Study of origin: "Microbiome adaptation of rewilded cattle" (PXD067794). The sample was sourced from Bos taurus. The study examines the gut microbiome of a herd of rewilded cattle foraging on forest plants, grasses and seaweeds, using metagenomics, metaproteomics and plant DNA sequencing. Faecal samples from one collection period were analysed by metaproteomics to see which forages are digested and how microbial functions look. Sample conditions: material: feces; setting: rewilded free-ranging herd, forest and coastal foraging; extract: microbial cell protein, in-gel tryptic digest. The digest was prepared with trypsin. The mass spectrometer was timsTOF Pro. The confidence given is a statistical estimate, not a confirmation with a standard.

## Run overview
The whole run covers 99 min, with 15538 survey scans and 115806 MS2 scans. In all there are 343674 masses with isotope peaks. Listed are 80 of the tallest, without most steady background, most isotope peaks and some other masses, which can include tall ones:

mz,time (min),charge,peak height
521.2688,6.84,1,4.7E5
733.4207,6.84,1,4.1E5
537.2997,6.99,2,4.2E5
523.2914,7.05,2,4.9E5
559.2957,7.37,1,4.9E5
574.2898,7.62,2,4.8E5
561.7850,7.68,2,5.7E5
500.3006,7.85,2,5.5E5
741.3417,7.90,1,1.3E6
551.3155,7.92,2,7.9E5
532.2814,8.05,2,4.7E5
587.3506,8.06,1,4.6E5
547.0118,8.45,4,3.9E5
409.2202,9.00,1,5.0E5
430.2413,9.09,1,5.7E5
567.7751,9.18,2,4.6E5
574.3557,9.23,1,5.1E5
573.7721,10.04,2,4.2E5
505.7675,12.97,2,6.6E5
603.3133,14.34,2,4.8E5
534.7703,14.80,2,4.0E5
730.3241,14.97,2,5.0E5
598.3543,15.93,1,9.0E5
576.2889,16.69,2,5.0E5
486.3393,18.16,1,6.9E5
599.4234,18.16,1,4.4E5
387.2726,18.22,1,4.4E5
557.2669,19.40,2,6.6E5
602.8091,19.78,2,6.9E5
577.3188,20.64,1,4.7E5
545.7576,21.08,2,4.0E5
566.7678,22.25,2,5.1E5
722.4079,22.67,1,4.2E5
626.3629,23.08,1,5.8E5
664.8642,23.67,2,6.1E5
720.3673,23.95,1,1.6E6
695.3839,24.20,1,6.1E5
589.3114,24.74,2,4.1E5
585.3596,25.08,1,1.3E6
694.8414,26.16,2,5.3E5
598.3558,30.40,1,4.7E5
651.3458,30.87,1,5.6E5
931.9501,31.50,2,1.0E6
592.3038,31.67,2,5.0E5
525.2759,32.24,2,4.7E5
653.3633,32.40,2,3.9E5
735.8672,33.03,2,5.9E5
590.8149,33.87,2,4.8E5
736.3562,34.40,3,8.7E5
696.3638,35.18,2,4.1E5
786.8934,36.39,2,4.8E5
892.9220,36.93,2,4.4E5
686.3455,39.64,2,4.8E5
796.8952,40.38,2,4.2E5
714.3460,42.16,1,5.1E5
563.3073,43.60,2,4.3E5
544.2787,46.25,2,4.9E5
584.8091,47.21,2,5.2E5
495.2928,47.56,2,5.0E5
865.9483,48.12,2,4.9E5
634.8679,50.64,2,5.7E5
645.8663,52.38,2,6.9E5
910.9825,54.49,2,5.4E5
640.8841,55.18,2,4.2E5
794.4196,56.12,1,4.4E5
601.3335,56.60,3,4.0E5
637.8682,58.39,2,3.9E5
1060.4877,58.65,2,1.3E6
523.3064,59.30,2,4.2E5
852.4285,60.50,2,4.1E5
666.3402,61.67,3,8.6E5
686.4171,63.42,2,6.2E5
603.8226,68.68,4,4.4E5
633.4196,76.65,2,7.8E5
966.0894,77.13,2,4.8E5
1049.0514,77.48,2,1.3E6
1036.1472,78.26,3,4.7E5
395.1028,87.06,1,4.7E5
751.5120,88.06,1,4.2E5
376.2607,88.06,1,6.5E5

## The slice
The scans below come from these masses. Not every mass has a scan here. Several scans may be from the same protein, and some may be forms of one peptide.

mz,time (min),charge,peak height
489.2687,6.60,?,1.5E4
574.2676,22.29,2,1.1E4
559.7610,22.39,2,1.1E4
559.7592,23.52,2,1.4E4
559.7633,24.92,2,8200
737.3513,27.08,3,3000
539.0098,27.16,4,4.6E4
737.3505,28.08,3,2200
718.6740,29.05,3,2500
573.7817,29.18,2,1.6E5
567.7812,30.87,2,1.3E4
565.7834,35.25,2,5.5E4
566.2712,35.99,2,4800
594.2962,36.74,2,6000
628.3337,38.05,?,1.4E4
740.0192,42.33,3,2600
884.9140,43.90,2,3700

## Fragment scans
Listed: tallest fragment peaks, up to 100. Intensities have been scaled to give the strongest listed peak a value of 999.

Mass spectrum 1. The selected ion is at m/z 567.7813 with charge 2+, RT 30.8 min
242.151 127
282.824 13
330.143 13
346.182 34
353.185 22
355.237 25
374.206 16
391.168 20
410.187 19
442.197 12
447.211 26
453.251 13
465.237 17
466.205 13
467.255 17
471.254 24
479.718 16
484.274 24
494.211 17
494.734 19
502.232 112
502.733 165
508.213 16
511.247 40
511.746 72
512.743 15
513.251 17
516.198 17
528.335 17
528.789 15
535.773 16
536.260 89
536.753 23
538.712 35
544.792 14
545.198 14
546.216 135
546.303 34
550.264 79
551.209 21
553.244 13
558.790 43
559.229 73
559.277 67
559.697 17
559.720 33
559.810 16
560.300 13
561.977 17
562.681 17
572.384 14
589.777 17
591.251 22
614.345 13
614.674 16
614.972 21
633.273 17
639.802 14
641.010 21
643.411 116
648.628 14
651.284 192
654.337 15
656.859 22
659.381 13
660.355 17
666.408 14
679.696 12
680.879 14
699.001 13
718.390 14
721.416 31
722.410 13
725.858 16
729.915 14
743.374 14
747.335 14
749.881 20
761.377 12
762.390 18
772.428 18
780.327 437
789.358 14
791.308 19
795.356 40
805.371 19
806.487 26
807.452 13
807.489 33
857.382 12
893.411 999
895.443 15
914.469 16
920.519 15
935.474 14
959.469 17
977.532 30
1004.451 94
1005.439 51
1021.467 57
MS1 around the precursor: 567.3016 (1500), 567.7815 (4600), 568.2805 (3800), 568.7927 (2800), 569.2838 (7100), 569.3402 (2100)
Best match: IQLEDW(kyn)NGR
Reliability: 90%
Annotation: 242.15 b2, 346.18 y3, 355.24 b3, 447.21 y7^2, 467.26 b4-NH3, 484.27 b4, 502.23 y8-H2O^2, 502.73 y8-NH3^2, 511.25 y8^2, 536.26 y4, 559.28 parent-NH3^2, 633.27 y5-H2O, 651.28 y5, 780.33 y6, 893.41 y7, 1004.45 y8-NH3, 1021.47 y8

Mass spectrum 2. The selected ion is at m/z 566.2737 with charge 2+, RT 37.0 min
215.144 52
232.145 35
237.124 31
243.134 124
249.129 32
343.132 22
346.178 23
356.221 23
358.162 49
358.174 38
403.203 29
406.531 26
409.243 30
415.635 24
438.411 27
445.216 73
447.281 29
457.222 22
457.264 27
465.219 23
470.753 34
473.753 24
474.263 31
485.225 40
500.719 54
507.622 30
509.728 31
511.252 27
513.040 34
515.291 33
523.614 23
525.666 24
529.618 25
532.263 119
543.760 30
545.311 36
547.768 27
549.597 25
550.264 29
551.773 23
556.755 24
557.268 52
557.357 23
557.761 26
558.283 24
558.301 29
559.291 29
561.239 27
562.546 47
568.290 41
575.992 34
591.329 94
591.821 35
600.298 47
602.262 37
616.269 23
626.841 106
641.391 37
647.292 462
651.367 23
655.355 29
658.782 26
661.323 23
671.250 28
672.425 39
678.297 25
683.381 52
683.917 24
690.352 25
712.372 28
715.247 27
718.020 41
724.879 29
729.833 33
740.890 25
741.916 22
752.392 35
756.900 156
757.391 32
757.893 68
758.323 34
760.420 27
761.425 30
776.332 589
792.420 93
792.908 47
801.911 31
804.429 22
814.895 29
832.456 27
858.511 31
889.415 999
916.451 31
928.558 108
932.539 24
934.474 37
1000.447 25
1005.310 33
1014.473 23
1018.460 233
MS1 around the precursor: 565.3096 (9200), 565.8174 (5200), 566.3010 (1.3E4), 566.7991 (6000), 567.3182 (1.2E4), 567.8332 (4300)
Relative to scan 1, this peptide measures about 3.02 Da lighter. Recurring here: scan 1's y3. Moved by the same mass, divided by the ion's charge: that scan's y8 to 1018.46, y8^2 to 509.73.
Best match: IQ(deam)LEDWNGR
Reliability: 99%
Annotation: 232.15 y2, 243.13 b2, 346.18 y3, 356.22 b3, 358.16 int. LED, 445.22 y7^2, 500.72 y8-H2O^2, 509.73 y8^2, 532.26 y4, 557.27 parent-H2O^2, 557.76 parent-NH3^2, 600.30 b5, 647.29 y5, 758.32 y6-H2O, 776.33 y6, 889.42 y7, 1000.45 y8-H2O, 1018.46 y8

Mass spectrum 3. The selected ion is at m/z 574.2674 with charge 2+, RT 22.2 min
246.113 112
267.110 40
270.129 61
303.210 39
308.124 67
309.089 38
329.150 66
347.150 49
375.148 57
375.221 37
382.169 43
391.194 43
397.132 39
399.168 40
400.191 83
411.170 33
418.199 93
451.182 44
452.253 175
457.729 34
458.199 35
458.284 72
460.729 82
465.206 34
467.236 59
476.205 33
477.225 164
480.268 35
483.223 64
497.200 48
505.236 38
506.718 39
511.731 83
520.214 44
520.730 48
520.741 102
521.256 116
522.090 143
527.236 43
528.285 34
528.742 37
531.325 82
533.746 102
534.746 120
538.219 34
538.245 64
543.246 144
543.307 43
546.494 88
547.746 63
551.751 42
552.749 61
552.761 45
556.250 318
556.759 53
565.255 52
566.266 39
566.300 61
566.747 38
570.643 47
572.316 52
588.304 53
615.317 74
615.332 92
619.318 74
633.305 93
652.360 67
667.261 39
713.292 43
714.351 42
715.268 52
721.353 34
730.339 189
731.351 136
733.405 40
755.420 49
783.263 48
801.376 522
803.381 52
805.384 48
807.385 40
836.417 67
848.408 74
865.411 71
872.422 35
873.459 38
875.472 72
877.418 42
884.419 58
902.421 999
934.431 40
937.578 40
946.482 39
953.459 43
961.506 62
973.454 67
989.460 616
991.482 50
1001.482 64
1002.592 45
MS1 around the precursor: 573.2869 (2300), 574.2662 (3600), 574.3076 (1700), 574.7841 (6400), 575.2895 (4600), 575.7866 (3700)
Best match: (cam)-TSTADYASFK
Reliability: 80%
Other possibilities: something unlisted (prob. 20%)
Annotation: 246.11 b2, 329.15 b3-H2O, 347.15 b3, 418.20 b4, 451.18 int. TADY, 452.25 y4, 565.26 parent-H2O^2, 615.32 y5, 730.34 y6, 801.38 y7, 884.42 y8-H2O, 902.42 y8, 989.46 y9

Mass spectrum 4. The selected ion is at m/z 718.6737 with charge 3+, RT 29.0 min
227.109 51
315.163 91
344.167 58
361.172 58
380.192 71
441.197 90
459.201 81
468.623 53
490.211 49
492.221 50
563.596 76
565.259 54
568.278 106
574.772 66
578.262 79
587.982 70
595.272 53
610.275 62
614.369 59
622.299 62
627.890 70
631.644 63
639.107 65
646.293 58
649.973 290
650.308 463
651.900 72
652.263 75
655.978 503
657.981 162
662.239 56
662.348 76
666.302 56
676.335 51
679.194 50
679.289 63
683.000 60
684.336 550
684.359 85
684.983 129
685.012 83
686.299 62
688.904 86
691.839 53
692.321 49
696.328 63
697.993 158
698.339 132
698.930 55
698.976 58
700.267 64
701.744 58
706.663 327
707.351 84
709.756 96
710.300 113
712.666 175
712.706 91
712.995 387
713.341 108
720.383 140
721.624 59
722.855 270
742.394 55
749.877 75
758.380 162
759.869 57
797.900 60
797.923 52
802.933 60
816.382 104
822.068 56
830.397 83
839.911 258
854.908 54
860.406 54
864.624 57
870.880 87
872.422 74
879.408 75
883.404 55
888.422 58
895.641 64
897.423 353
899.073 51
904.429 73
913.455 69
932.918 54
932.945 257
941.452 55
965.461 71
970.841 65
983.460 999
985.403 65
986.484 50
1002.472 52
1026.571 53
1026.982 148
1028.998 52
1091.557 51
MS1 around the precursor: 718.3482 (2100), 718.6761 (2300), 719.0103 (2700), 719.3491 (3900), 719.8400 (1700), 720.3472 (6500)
Best match: TSTADYASFKVTGEN(deam)DKYR
Reliability: 80%
Other possibilities: something unlisted (prob. 20%)
Annotation: 361.17 b4, 492.22 y8^2, 622.30 y16^3, 655.98 y17^3, 696.33 y5, 710.30 b7, 712.67 parent-H2O^3, 713.00 parent-NH3^3, 722.86 y12^2, 749.88 y13-NH3^2, 758.38 y13^2, 839.91 y14^2, 888.42 y15-H2O^2, 897.42 y15^2, 932.95 y16^2, 983.46 y8, 1026.98 y18^2

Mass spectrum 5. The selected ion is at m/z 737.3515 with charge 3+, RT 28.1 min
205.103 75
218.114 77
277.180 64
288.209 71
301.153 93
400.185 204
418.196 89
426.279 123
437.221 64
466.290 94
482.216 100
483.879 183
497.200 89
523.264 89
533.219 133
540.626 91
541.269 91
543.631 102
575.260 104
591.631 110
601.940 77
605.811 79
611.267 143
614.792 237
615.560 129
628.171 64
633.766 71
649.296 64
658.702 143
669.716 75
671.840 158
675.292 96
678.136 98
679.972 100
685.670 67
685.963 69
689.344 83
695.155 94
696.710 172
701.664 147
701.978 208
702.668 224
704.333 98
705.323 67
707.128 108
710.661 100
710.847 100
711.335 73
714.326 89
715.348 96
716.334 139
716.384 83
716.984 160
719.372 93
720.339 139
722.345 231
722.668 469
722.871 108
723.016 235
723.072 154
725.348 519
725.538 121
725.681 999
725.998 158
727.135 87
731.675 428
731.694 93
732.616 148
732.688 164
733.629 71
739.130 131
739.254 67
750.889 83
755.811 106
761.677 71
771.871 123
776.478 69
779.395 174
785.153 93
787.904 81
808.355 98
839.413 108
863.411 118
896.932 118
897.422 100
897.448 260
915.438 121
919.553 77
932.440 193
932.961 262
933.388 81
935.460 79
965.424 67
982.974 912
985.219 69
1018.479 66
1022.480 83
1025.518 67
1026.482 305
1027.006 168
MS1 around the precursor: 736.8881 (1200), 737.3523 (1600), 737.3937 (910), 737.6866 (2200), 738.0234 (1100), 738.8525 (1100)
Best match: (cam)-TSTADYASFKVTGENDKYR
Reliability: 35%
Other possibilities: something unlisted (prob. 65%)
Annotation: 218.11 a2, 400.19 b4-H2O, 418.20 b4, 533.22 b5, 541.27 y9^2, 614.79 b11^2, 731.68 parent-NH3^3, 839.41 y14^2, 863.41 y7-H2O, 896.93 y15^2, 932.44 y16^2, 965.42 y8-NH3, 982.97 y17^2, 1018.48 b18^2, 1026.48 y18^2

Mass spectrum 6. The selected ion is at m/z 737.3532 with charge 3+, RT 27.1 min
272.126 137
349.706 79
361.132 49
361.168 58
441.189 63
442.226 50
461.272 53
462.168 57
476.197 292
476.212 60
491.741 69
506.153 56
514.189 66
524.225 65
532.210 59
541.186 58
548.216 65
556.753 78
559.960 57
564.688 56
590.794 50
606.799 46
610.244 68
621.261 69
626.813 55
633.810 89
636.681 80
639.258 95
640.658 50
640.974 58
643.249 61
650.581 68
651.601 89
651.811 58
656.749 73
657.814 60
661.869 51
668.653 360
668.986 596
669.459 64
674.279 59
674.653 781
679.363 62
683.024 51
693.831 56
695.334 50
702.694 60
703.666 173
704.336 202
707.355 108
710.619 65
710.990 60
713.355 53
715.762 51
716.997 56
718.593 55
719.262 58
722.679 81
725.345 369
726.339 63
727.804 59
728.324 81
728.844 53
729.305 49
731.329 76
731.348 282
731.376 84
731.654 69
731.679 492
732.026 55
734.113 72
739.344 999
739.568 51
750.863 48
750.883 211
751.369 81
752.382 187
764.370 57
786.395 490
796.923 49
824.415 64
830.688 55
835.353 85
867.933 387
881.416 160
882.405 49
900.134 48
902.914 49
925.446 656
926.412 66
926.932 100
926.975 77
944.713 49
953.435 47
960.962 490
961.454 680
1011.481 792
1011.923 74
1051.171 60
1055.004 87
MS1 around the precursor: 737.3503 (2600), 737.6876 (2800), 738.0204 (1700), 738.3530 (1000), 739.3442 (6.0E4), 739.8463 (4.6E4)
Best match: TSTADYASFK(cam)VTGENDKYR
Reliability: 35%
Other possibilities: TSTADYASFKVTGENDK(cam)YR (prob. 25%); TSTADYASFKVTGEND(cam)KYR (prob. 10%); something unlisted (prob. 30%)
Positional isomers that this scan does not fully resolve.
Annotation under the best match: 272.13 b3-H2O, 361.17 b4, 476.20 b5, 491.74 y8^2, 556.75 b10-NH3^2, 621.26 b6-H2O, 639.26 b6, 640.97 y16^3, 693.83 b13^2, 695.33 y5, 703.67 y18^3, 707.36 y11^2, 731.35 parent-H2O^3, 731.68 parent-NH3^3, 750.88 y12^2, 786.40 y13^2, 867.93 y14^2, 881.42 y7, 925.45 y15^2, 960.96 y16^2, 1011.48 y17^2, 1055.00 y18^2

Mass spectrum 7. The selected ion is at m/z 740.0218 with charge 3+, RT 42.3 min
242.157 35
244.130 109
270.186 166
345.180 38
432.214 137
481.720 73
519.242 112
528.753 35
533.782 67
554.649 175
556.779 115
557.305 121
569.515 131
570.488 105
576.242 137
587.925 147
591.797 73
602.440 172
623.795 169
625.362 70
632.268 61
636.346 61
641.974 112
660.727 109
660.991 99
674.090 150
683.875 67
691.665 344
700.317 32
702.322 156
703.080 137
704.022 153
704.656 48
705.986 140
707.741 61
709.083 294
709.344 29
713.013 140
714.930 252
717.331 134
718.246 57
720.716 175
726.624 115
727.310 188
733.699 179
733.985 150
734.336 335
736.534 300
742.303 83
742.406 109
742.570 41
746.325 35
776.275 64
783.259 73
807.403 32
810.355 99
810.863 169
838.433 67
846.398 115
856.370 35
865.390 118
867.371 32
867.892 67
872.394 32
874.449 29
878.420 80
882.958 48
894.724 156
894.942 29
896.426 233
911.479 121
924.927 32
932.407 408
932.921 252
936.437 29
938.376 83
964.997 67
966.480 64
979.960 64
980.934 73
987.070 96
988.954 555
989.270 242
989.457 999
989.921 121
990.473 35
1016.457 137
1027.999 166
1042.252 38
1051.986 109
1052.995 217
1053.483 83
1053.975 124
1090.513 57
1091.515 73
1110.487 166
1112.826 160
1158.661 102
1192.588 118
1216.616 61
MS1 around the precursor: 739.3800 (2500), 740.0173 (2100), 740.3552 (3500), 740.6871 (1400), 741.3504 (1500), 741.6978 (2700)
Best match: IQLEDW(ox)NGRTSTADYASFK
Reliability: 30%
Other possibilities: something unlisted (prob. 70%)
Annotation: 623.80 y11^2, 702.32 y18^3, 709.34 b12^2, 734.34 parent-NH3^3, 867.89 y15^2, 932.41 y16^2, 979.96 y17-H2O^2, 988.95 y17^2, 989.46 y9, 1053.00 y18^2, 1090.51 y10, 1091.52 y10 13C

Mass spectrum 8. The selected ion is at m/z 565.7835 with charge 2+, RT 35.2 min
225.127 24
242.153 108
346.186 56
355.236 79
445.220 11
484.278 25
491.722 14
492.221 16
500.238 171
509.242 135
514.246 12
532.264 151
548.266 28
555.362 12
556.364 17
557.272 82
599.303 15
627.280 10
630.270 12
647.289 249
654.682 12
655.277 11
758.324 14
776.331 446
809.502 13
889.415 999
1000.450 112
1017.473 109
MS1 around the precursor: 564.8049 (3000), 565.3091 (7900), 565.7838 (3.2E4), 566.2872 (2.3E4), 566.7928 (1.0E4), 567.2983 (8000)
Against scan 2, this peptide measures about 0.98 Da lighter. The peaks in common include scan 2's y3, y4, y5, y6, y7 and y7^2. Shifted by that mass, divided by the ion's charge: scan 2's b2 to 242.15, b3 to 355.24, b5 to 599.30, y8 to 1017.47, y8^2 to 509.24.
Best match: IQLEDWNGR
Reliability: 99%
Annotation: 225.13 b2-NH3, 242.15 b2, 346.19 y3, 355.24 b3, 445.22 y7^2, 484.28 b4, 500.24 y8-H2O^2, 509.24 y8^2, 532.26 y4, 557.27 parent-NH3^2, 599.30 b5, 630.27 y5-NH3, 647.29 y5, 758.32 y6-H2O, 776.33 y6, 889.42 y7, 1000.45 y8-NH3, 1017.47 y8

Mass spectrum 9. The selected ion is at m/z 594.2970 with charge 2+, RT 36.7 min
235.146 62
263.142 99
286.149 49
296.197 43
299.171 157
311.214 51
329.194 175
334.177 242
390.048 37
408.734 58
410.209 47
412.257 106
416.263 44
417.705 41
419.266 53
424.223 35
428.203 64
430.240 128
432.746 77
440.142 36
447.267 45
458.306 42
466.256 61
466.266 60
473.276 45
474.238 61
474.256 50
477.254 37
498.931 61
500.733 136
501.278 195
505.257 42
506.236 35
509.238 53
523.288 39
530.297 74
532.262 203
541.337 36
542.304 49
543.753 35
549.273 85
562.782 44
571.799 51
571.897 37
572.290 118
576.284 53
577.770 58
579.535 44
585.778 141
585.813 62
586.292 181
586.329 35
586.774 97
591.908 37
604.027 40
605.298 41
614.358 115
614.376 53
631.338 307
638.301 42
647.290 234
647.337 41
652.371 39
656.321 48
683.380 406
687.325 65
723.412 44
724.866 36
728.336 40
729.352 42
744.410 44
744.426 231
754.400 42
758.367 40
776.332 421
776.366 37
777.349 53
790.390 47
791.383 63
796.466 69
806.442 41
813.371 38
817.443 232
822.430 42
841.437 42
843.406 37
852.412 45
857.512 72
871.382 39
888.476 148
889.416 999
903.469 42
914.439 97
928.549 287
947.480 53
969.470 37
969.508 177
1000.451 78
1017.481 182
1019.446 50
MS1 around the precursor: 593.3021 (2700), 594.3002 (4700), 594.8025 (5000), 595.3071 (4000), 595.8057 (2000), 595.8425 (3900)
Compared with scan 8, the neutral mass is about 57.03 Da heavier. Shared peaks include scan 8's y4, y5, y6, y7, y8 and y8^2. Moved by the same mass: that scan's b2 to 299.17, b3 to 412.26, b5 to 656.32.
Best match: (cam)-IQLEDWNGR
Reliability: 85%
Other possibilities: something unlisted (prob. 15%)
Annotation: 299.17 b2, 412.26 b3, 500.73 y8-NH3^2, 509.24 y8^2, 523.29 b4-H2O, 532.26 y4, 585.78 parent-NH3^2, 647.29 y5, 656.32 b5, 776.33 y6, 889.42 y7, 1000.45 y8-NH3, 1017.48 y8

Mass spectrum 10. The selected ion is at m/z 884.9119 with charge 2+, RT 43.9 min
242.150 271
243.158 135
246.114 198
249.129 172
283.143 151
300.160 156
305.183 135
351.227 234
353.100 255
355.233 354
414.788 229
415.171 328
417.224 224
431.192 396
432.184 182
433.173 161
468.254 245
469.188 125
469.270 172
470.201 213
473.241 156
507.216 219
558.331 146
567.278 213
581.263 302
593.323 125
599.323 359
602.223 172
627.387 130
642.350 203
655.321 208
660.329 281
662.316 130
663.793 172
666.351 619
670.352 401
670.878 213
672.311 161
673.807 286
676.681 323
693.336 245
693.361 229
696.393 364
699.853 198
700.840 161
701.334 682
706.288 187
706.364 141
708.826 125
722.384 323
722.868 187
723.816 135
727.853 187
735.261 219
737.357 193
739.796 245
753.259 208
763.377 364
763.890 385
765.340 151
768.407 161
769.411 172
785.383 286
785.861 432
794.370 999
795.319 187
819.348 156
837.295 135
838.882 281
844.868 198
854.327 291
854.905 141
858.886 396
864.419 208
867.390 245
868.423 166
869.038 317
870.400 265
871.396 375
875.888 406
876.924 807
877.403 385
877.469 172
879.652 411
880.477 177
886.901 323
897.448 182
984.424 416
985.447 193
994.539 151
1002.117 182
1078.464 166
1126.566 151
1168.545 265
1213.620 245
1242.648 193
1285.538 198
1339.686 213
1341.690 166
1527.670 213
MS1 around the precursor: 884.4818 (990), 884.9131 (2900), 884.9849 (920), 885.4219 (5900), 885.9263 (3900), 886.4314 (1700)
Relative to scan 8, the neutral mass is about 638.26 Da heavier. Shared peaks include scan 8's b2 and b3. Shifted by that mass: scan 8's y3 to 984.42 (y9 here), y5 to 1285.54 (y11 here), y7 to 1527.67 (y13 here).
Best match: IQLEDWNGRTSTADY
Reliability: 99%
Annotation: 242.15 b2, 355.23 b3, 469.19 y4, 701.33 b12^2, 727.85 b13-H2O^2, 785.38 b6, 785.86 b14-NH3^2, 794.37 b14^2, 819.35 y14-H2O^2, 870.40 y8, 875.89 parent-H2O^2, 984.42 y9, 1213.62 b10, 1285.54 y11, 1527.67 y13

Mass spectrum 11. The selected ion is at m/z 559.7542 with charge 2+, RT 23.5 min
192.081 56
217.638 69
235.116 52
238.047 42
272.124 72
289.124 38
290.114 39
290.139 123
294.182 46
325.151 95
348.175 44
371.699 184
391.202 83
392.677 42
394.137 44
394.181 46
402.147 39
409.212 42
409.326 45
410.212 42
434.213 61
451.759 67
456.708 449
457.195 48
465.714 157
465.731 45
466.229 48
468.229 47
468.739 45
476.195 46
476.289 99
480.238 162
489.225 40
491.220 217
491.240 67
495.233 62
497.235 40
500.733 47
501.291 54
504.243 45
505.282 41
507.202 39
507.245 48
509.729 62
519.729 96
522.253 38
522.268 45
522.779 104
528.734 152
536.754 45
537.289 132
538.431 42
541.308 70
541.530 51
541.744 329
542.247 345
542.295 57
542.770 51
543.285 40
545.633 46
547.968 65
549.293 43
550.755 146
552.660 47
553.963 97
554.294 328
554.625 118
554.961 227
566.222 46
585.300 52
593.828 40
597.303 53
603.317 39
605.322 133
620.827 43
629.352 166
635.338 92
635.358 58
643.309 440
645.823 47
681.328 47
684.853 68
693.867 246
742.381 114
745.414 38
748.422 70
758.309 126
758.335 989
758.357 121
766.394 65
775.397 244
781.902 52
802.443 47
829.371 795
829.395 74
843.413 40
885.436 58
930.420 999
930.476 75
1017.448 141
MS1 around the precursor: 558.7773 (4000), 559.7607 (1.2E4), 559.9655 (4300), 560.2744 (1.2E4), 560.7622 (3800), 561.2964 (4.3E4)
Best match: TSTADYAS(fo)FK
Reliability: 90%
Annotation: 272.12 b3-H2O, 290.14 b3, 294.18 y2, 391.20 y3-H2O, 409.21 y3, 456.71 y8-H2O^2, 457.20 y8-NH3^2, 465.71 y8^2, 476.20 b5, 480.24 y4, 550.76 parent-H2O^2, 643.31 y5, 758.34 y6, 829.37 y7, 930.42 y8, 1017.45 y9

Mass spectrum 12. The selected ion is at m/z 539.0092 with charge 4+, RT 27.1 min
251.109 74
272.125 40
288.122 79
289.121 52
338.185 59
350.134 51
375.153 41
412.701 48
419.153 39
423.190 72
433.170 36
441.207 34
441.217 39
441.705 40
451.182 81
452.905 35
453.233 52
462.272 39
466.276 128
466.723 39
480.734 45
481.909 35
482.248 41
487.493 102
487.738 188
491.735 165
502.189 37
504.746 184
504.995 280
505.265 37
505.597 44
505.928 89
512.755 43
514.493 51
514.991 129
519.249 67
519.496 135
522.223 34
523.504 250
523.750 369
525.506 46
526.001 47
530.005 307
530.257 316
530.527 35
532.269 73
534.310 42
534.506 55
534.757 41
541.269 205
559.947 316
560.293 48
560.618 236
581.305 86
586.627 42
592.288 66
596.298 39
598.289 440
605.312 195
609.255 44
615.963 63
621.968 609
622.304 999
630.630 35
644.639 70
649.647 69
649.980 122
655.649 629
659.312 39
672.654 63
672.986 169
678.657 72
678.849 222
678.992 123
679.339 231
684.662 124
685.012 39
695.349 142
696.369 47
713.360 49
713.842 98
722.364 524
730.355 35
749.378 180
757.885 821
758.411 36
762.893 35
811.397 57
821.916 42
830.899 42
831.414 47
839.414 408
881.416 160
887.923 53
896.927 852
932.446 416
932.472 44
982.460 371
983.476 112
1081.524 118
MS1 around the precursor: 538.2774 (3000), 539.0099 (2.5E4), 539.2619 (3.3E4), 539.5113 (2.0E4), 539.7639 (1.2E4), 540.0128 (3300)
Best match: TSTADYASFKVTGENDKYR
Reliability: 99%
Annotation: 272.13 b3-H2O, 288.12 int. TAD, 338.19 y2, 350.13 int. ADY, 375.15 int. STAD, 412.70 y6^2, 441.21 y7^2, 451.18 int. TADY, 452.91 y11^3, 462.27 int. SFKV, 466.28 y3, 481.91 y12^3, 482.25 y12^3 13C, 491.74 y8^2, 505.60 y13^3, 532.27 y9-H2O^2, 534.51 parent-H2O^4, 534.76 parent-NH3^4, 541.27 y9^2, 559.95 y14^3, 581.31 y4, 598.29 y15^3, 605.31 y10^2, 621.97 y16^3, 622.30 y16^3 13C, 655.65 y17^3, 678.85 y11^2, 684.66 y18^3, 695.35 y5, 713.36 y12-H2O^2, 713.84 y12-NH3^2, 722.36 y12^2, 749.38 y13-NH3^2, 757.89 y13^2, 830.90 y14-NH3^2, 839.41 y14^2, 881.42 y7, 887.92 y15-H2O^2, 896.93 y15^2, 932.45 y16^2, 982.46 y8, 1081.52 y9

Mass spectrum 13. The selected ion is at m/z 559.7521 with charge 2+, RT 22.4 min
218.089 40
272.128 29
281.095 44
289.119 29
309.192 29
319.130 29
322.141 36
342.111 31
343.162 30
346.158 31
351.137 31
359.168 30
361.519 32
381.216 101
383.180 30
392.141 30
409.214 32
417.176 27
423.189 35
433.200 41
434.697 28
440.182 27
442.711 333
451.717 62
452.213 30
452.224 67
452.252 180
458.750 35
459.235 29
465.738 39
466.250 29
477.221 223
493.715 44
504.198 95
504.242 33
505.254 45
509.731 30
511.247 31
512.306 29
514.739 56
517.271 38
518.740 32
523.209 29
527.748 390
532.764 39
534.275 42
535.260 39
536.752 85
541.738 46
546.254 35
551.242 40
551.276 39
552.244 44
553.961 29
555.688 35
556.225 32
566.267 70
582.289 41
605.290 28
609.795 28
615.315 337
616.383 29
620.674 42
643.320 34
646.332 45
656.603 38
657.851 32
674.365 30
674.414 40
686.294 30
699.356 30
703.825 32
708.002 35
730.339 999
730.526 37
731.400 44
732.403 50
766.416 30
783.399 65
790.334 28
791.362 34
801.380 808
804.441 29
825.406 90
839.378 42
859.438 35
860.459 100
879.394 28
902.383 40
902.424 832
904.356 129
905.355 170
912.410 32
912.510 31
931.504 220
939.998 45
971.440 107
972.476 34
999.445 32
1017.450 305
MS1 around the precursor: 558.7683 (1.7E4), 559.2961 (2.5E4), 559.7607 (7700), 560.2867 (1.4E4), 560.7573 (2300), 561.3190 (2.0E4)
Best match: TS(fo)TADYASFK
Reliability: 90%
Annotation: 322.14 int. YAS, 381.22 y3, 442.71 y8-H2O^2, 451.72 y8^2, 452.25 y4, 504.20 b5, 551.24 parent-NH3^2, 615.32 y5, 730.34 y6, 801.38 y7, 902.42 y8, 999.45 y9-H2O, 1017.45 y9

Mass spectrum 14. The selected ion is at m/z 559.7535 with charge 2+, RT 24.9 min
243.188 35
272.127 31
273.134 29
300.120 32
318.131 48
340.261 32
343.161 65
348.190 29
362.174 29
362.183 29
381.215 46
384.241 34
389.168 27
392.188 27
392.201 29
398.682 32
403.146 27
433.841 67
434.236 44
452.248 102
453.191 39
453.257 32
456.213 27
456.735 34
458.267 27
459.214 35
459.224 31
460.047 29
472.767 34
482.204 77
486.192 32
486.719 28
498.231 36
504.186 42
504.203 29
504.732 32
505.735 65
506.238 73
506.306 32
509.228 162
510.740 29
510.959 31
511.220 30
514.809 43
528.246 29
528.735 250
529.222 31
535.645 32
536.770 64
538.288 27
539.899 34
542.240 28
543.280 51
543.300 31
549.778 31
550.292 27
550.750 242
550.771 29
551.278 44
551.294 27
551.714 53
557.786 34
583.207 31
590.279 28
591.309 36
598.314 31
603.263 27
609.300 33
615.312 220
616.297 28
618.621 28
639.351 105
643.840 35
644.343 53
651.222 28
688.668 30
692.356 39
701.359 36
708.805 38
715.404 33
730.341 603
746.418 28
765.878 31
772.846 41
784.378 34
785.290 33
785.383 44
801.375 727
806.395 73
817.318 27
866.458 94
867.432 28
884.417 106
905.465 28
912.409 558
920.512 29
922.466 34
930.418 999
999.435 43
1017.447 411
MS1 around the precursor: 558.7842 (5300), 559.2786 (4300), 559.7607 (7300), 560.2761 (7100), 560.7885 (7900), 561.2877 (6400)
The same precursor as scan 13, but 3 min later. A modification may sit on another residue here, which would move the fragments between the two sites. The peaks in common include scan 13's b5, y3, y4, y5, y6, y7 and y9.
Best match: TST(fo)ADYASFK
Reliability: 85%
Other possibilities: something unlisted (prob. 15%)
Annotation: 300.12 b3-H2O, 318.13 b3, 381.22 y3, 389.17 b4, 392.19 y7-H2O^2, 403.15 int. ST(fo)AD, 434.24 y4-H2O, 452.25 y4, 486.19 b5-H2O, 504.19 b5, 509.23 y9^2, 550.75 parent-H2O^2, 615.31 y5, 730.34 y6, 801.38 y7, 912.41 y8-H2O, 930.42 y8, 999.44 y9-H2O, 1017.45 y9

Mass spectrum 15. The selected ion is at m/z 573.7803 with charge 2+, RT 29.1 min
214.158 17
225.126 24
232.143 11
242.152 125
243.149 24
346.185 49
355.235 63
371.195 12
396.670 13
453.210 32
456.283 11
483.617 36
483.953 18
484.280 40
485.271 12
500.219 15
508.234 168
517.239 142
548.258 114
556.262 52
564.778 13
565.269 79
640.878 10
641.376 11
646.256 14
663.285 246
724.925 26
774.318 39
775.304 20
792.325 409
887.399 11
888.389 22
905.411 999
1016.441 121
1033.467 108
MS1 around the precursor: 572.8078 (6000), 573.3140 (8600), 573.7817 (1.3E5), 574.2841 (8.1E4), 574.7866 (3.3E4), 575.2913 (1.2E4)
Against scan 8, the neutral mass is about 15.99 Da heavier. Recurring here: scan 8's b2, b3, b4 and y3. Shifted by that mass, divided by the ion's charge: scan 8's y4 to 548.26, y5 to 663.29, y6 to 792.33, y7 to 905.41, y7^2 to 453.21.
Best match: IQLEDW(ox)NGR
Reliability: 90%
Annotation: 214.16 a2, 225.13 b2-NH3, 232.14 y2, 242.15 b2, 346.19 y3, 355.24 b3, 371.20 int. QLE, 396.67 y6^2, 453.21 y7^2, 456.28 a4, 484.28 b4, 508.23 y8-H2O^2, 517.24 y8^2, 548.26 y4, 564.78 parent-H2O^2, 565.27 parent-NH3^2, 646.26 y5-NH3, 663.29 y5, 774.32 y6-H2O, 775.30 y6-NH3, 792.33 y6, 887.40 y7-H2O, 888.39 y7-NH3, 905.41 y7, 1016.44 y8-NH3, 1033.47 y8

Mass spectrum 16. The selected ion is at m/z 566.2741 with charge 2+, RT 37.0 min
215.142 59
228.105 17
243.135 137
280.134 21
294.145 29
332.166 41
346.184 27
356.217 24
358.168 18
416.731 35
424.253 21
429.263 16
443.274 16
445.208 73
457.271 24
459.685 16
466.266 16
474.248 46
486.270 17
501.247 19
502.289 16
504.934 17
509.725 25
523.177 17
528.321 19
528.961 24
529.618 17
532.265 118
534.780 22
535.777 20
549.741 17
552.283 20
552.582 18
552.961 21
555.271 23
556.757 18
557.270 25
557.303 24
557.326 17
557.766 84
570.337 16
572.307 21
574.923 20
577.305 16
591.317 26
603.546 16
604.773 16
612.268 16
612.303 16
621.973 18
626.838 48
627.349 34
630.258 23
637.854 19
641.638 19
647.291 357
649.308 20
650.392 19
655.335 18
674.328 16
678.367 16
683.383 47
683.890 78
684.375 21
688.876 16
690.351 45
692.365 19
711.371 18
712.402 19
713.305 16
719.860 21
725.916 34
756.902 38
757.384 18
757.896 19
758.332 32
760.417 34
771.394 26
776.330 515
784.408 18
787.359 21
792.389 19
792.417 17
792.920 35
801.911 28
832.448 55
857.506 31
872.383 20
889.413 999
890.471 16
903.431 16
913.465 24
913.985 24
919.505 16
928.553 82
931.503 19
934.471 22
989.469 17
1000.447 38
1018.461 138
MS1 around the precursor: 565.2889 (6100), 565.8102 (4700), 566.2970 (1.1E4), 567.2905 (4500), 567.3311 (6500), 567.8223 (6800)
The same precursor as scan 2 and at about the same time. The peaks in common include that scan's y3, y4, y5, y6, y7, y7^2, y8 and y8^2.
Best match: IQ(deam)LEDWNGR
Reliability: 99%
Annotation: 215.14 a2, 243.14 b2, 346.18 y3, 356.22 b3, 445.21 y7^2, 509.73 y8^2, 532.27 y4, 557.27 parent-H2O^2, 557.77 parent-NH3^2, 630.26 y5-NH3, 647.29 y5, 758.33 y6-H2O, 776.33 y6, 872.38 y7-NH3, 889.41 y7, 1000.45 y8-H2O, 1018.46 y8

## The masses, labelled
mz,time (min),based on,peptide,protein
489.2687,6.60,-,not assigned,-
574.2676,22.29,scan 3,(cam)-TSTADYASFK (uncertain),"FGG, if the peptide is right"
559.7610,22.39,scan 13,TS(fo)TADYASFK,FGG
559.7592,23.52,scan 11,TSTADYAS(fo)FK,FGG
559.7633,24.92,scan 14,TST(fo)ADYASFK,FGG
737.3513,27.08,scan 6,TSTADYASFK(cam)VTGENDKYR (only a guess),"FGG, if the peptide is right"
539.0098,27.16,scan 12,TSTADYASFKVTGENDKYR,FGG
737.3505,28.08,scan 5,(cam)-TSTADYASFKVTGENDKYR (only a guess),"FGG, if the peptide is right"
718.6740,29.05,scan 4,TSTADYASFKVTGEN(deam)DKYR (uncertain),"FGG, if the peptide is right"
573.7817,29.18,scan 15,IQLEDW(ox)NGR,FGG
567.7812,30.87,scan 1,IQLEDW(kyn)NGR,FGG
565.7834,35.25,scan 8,IQLEDWNGR,FGG
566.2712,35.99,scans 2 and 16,IQ(deam)LEDWNGR,FGG
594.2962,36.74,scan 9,(cam)-IQLEDWNGR,FGG
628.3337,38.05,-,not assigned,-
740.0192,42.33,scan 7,IQLEDW(ox)NGRTSTADYASFK (only a guess),"FGG, if the peptide is right"
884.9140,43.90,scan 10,IQLEDWNGRTSTADY,FGG

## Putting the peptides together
- Scans 1, 2, 8, 9, 10, 11, 12, 13, 14, 15 and 16: 4 peptides of Fibrinogen gamma chain (FGG, F1MGU7). These scans cover residues 272-299 of its 443 residues. Scans 3, 4, 5, 6 and 7 may belong here too.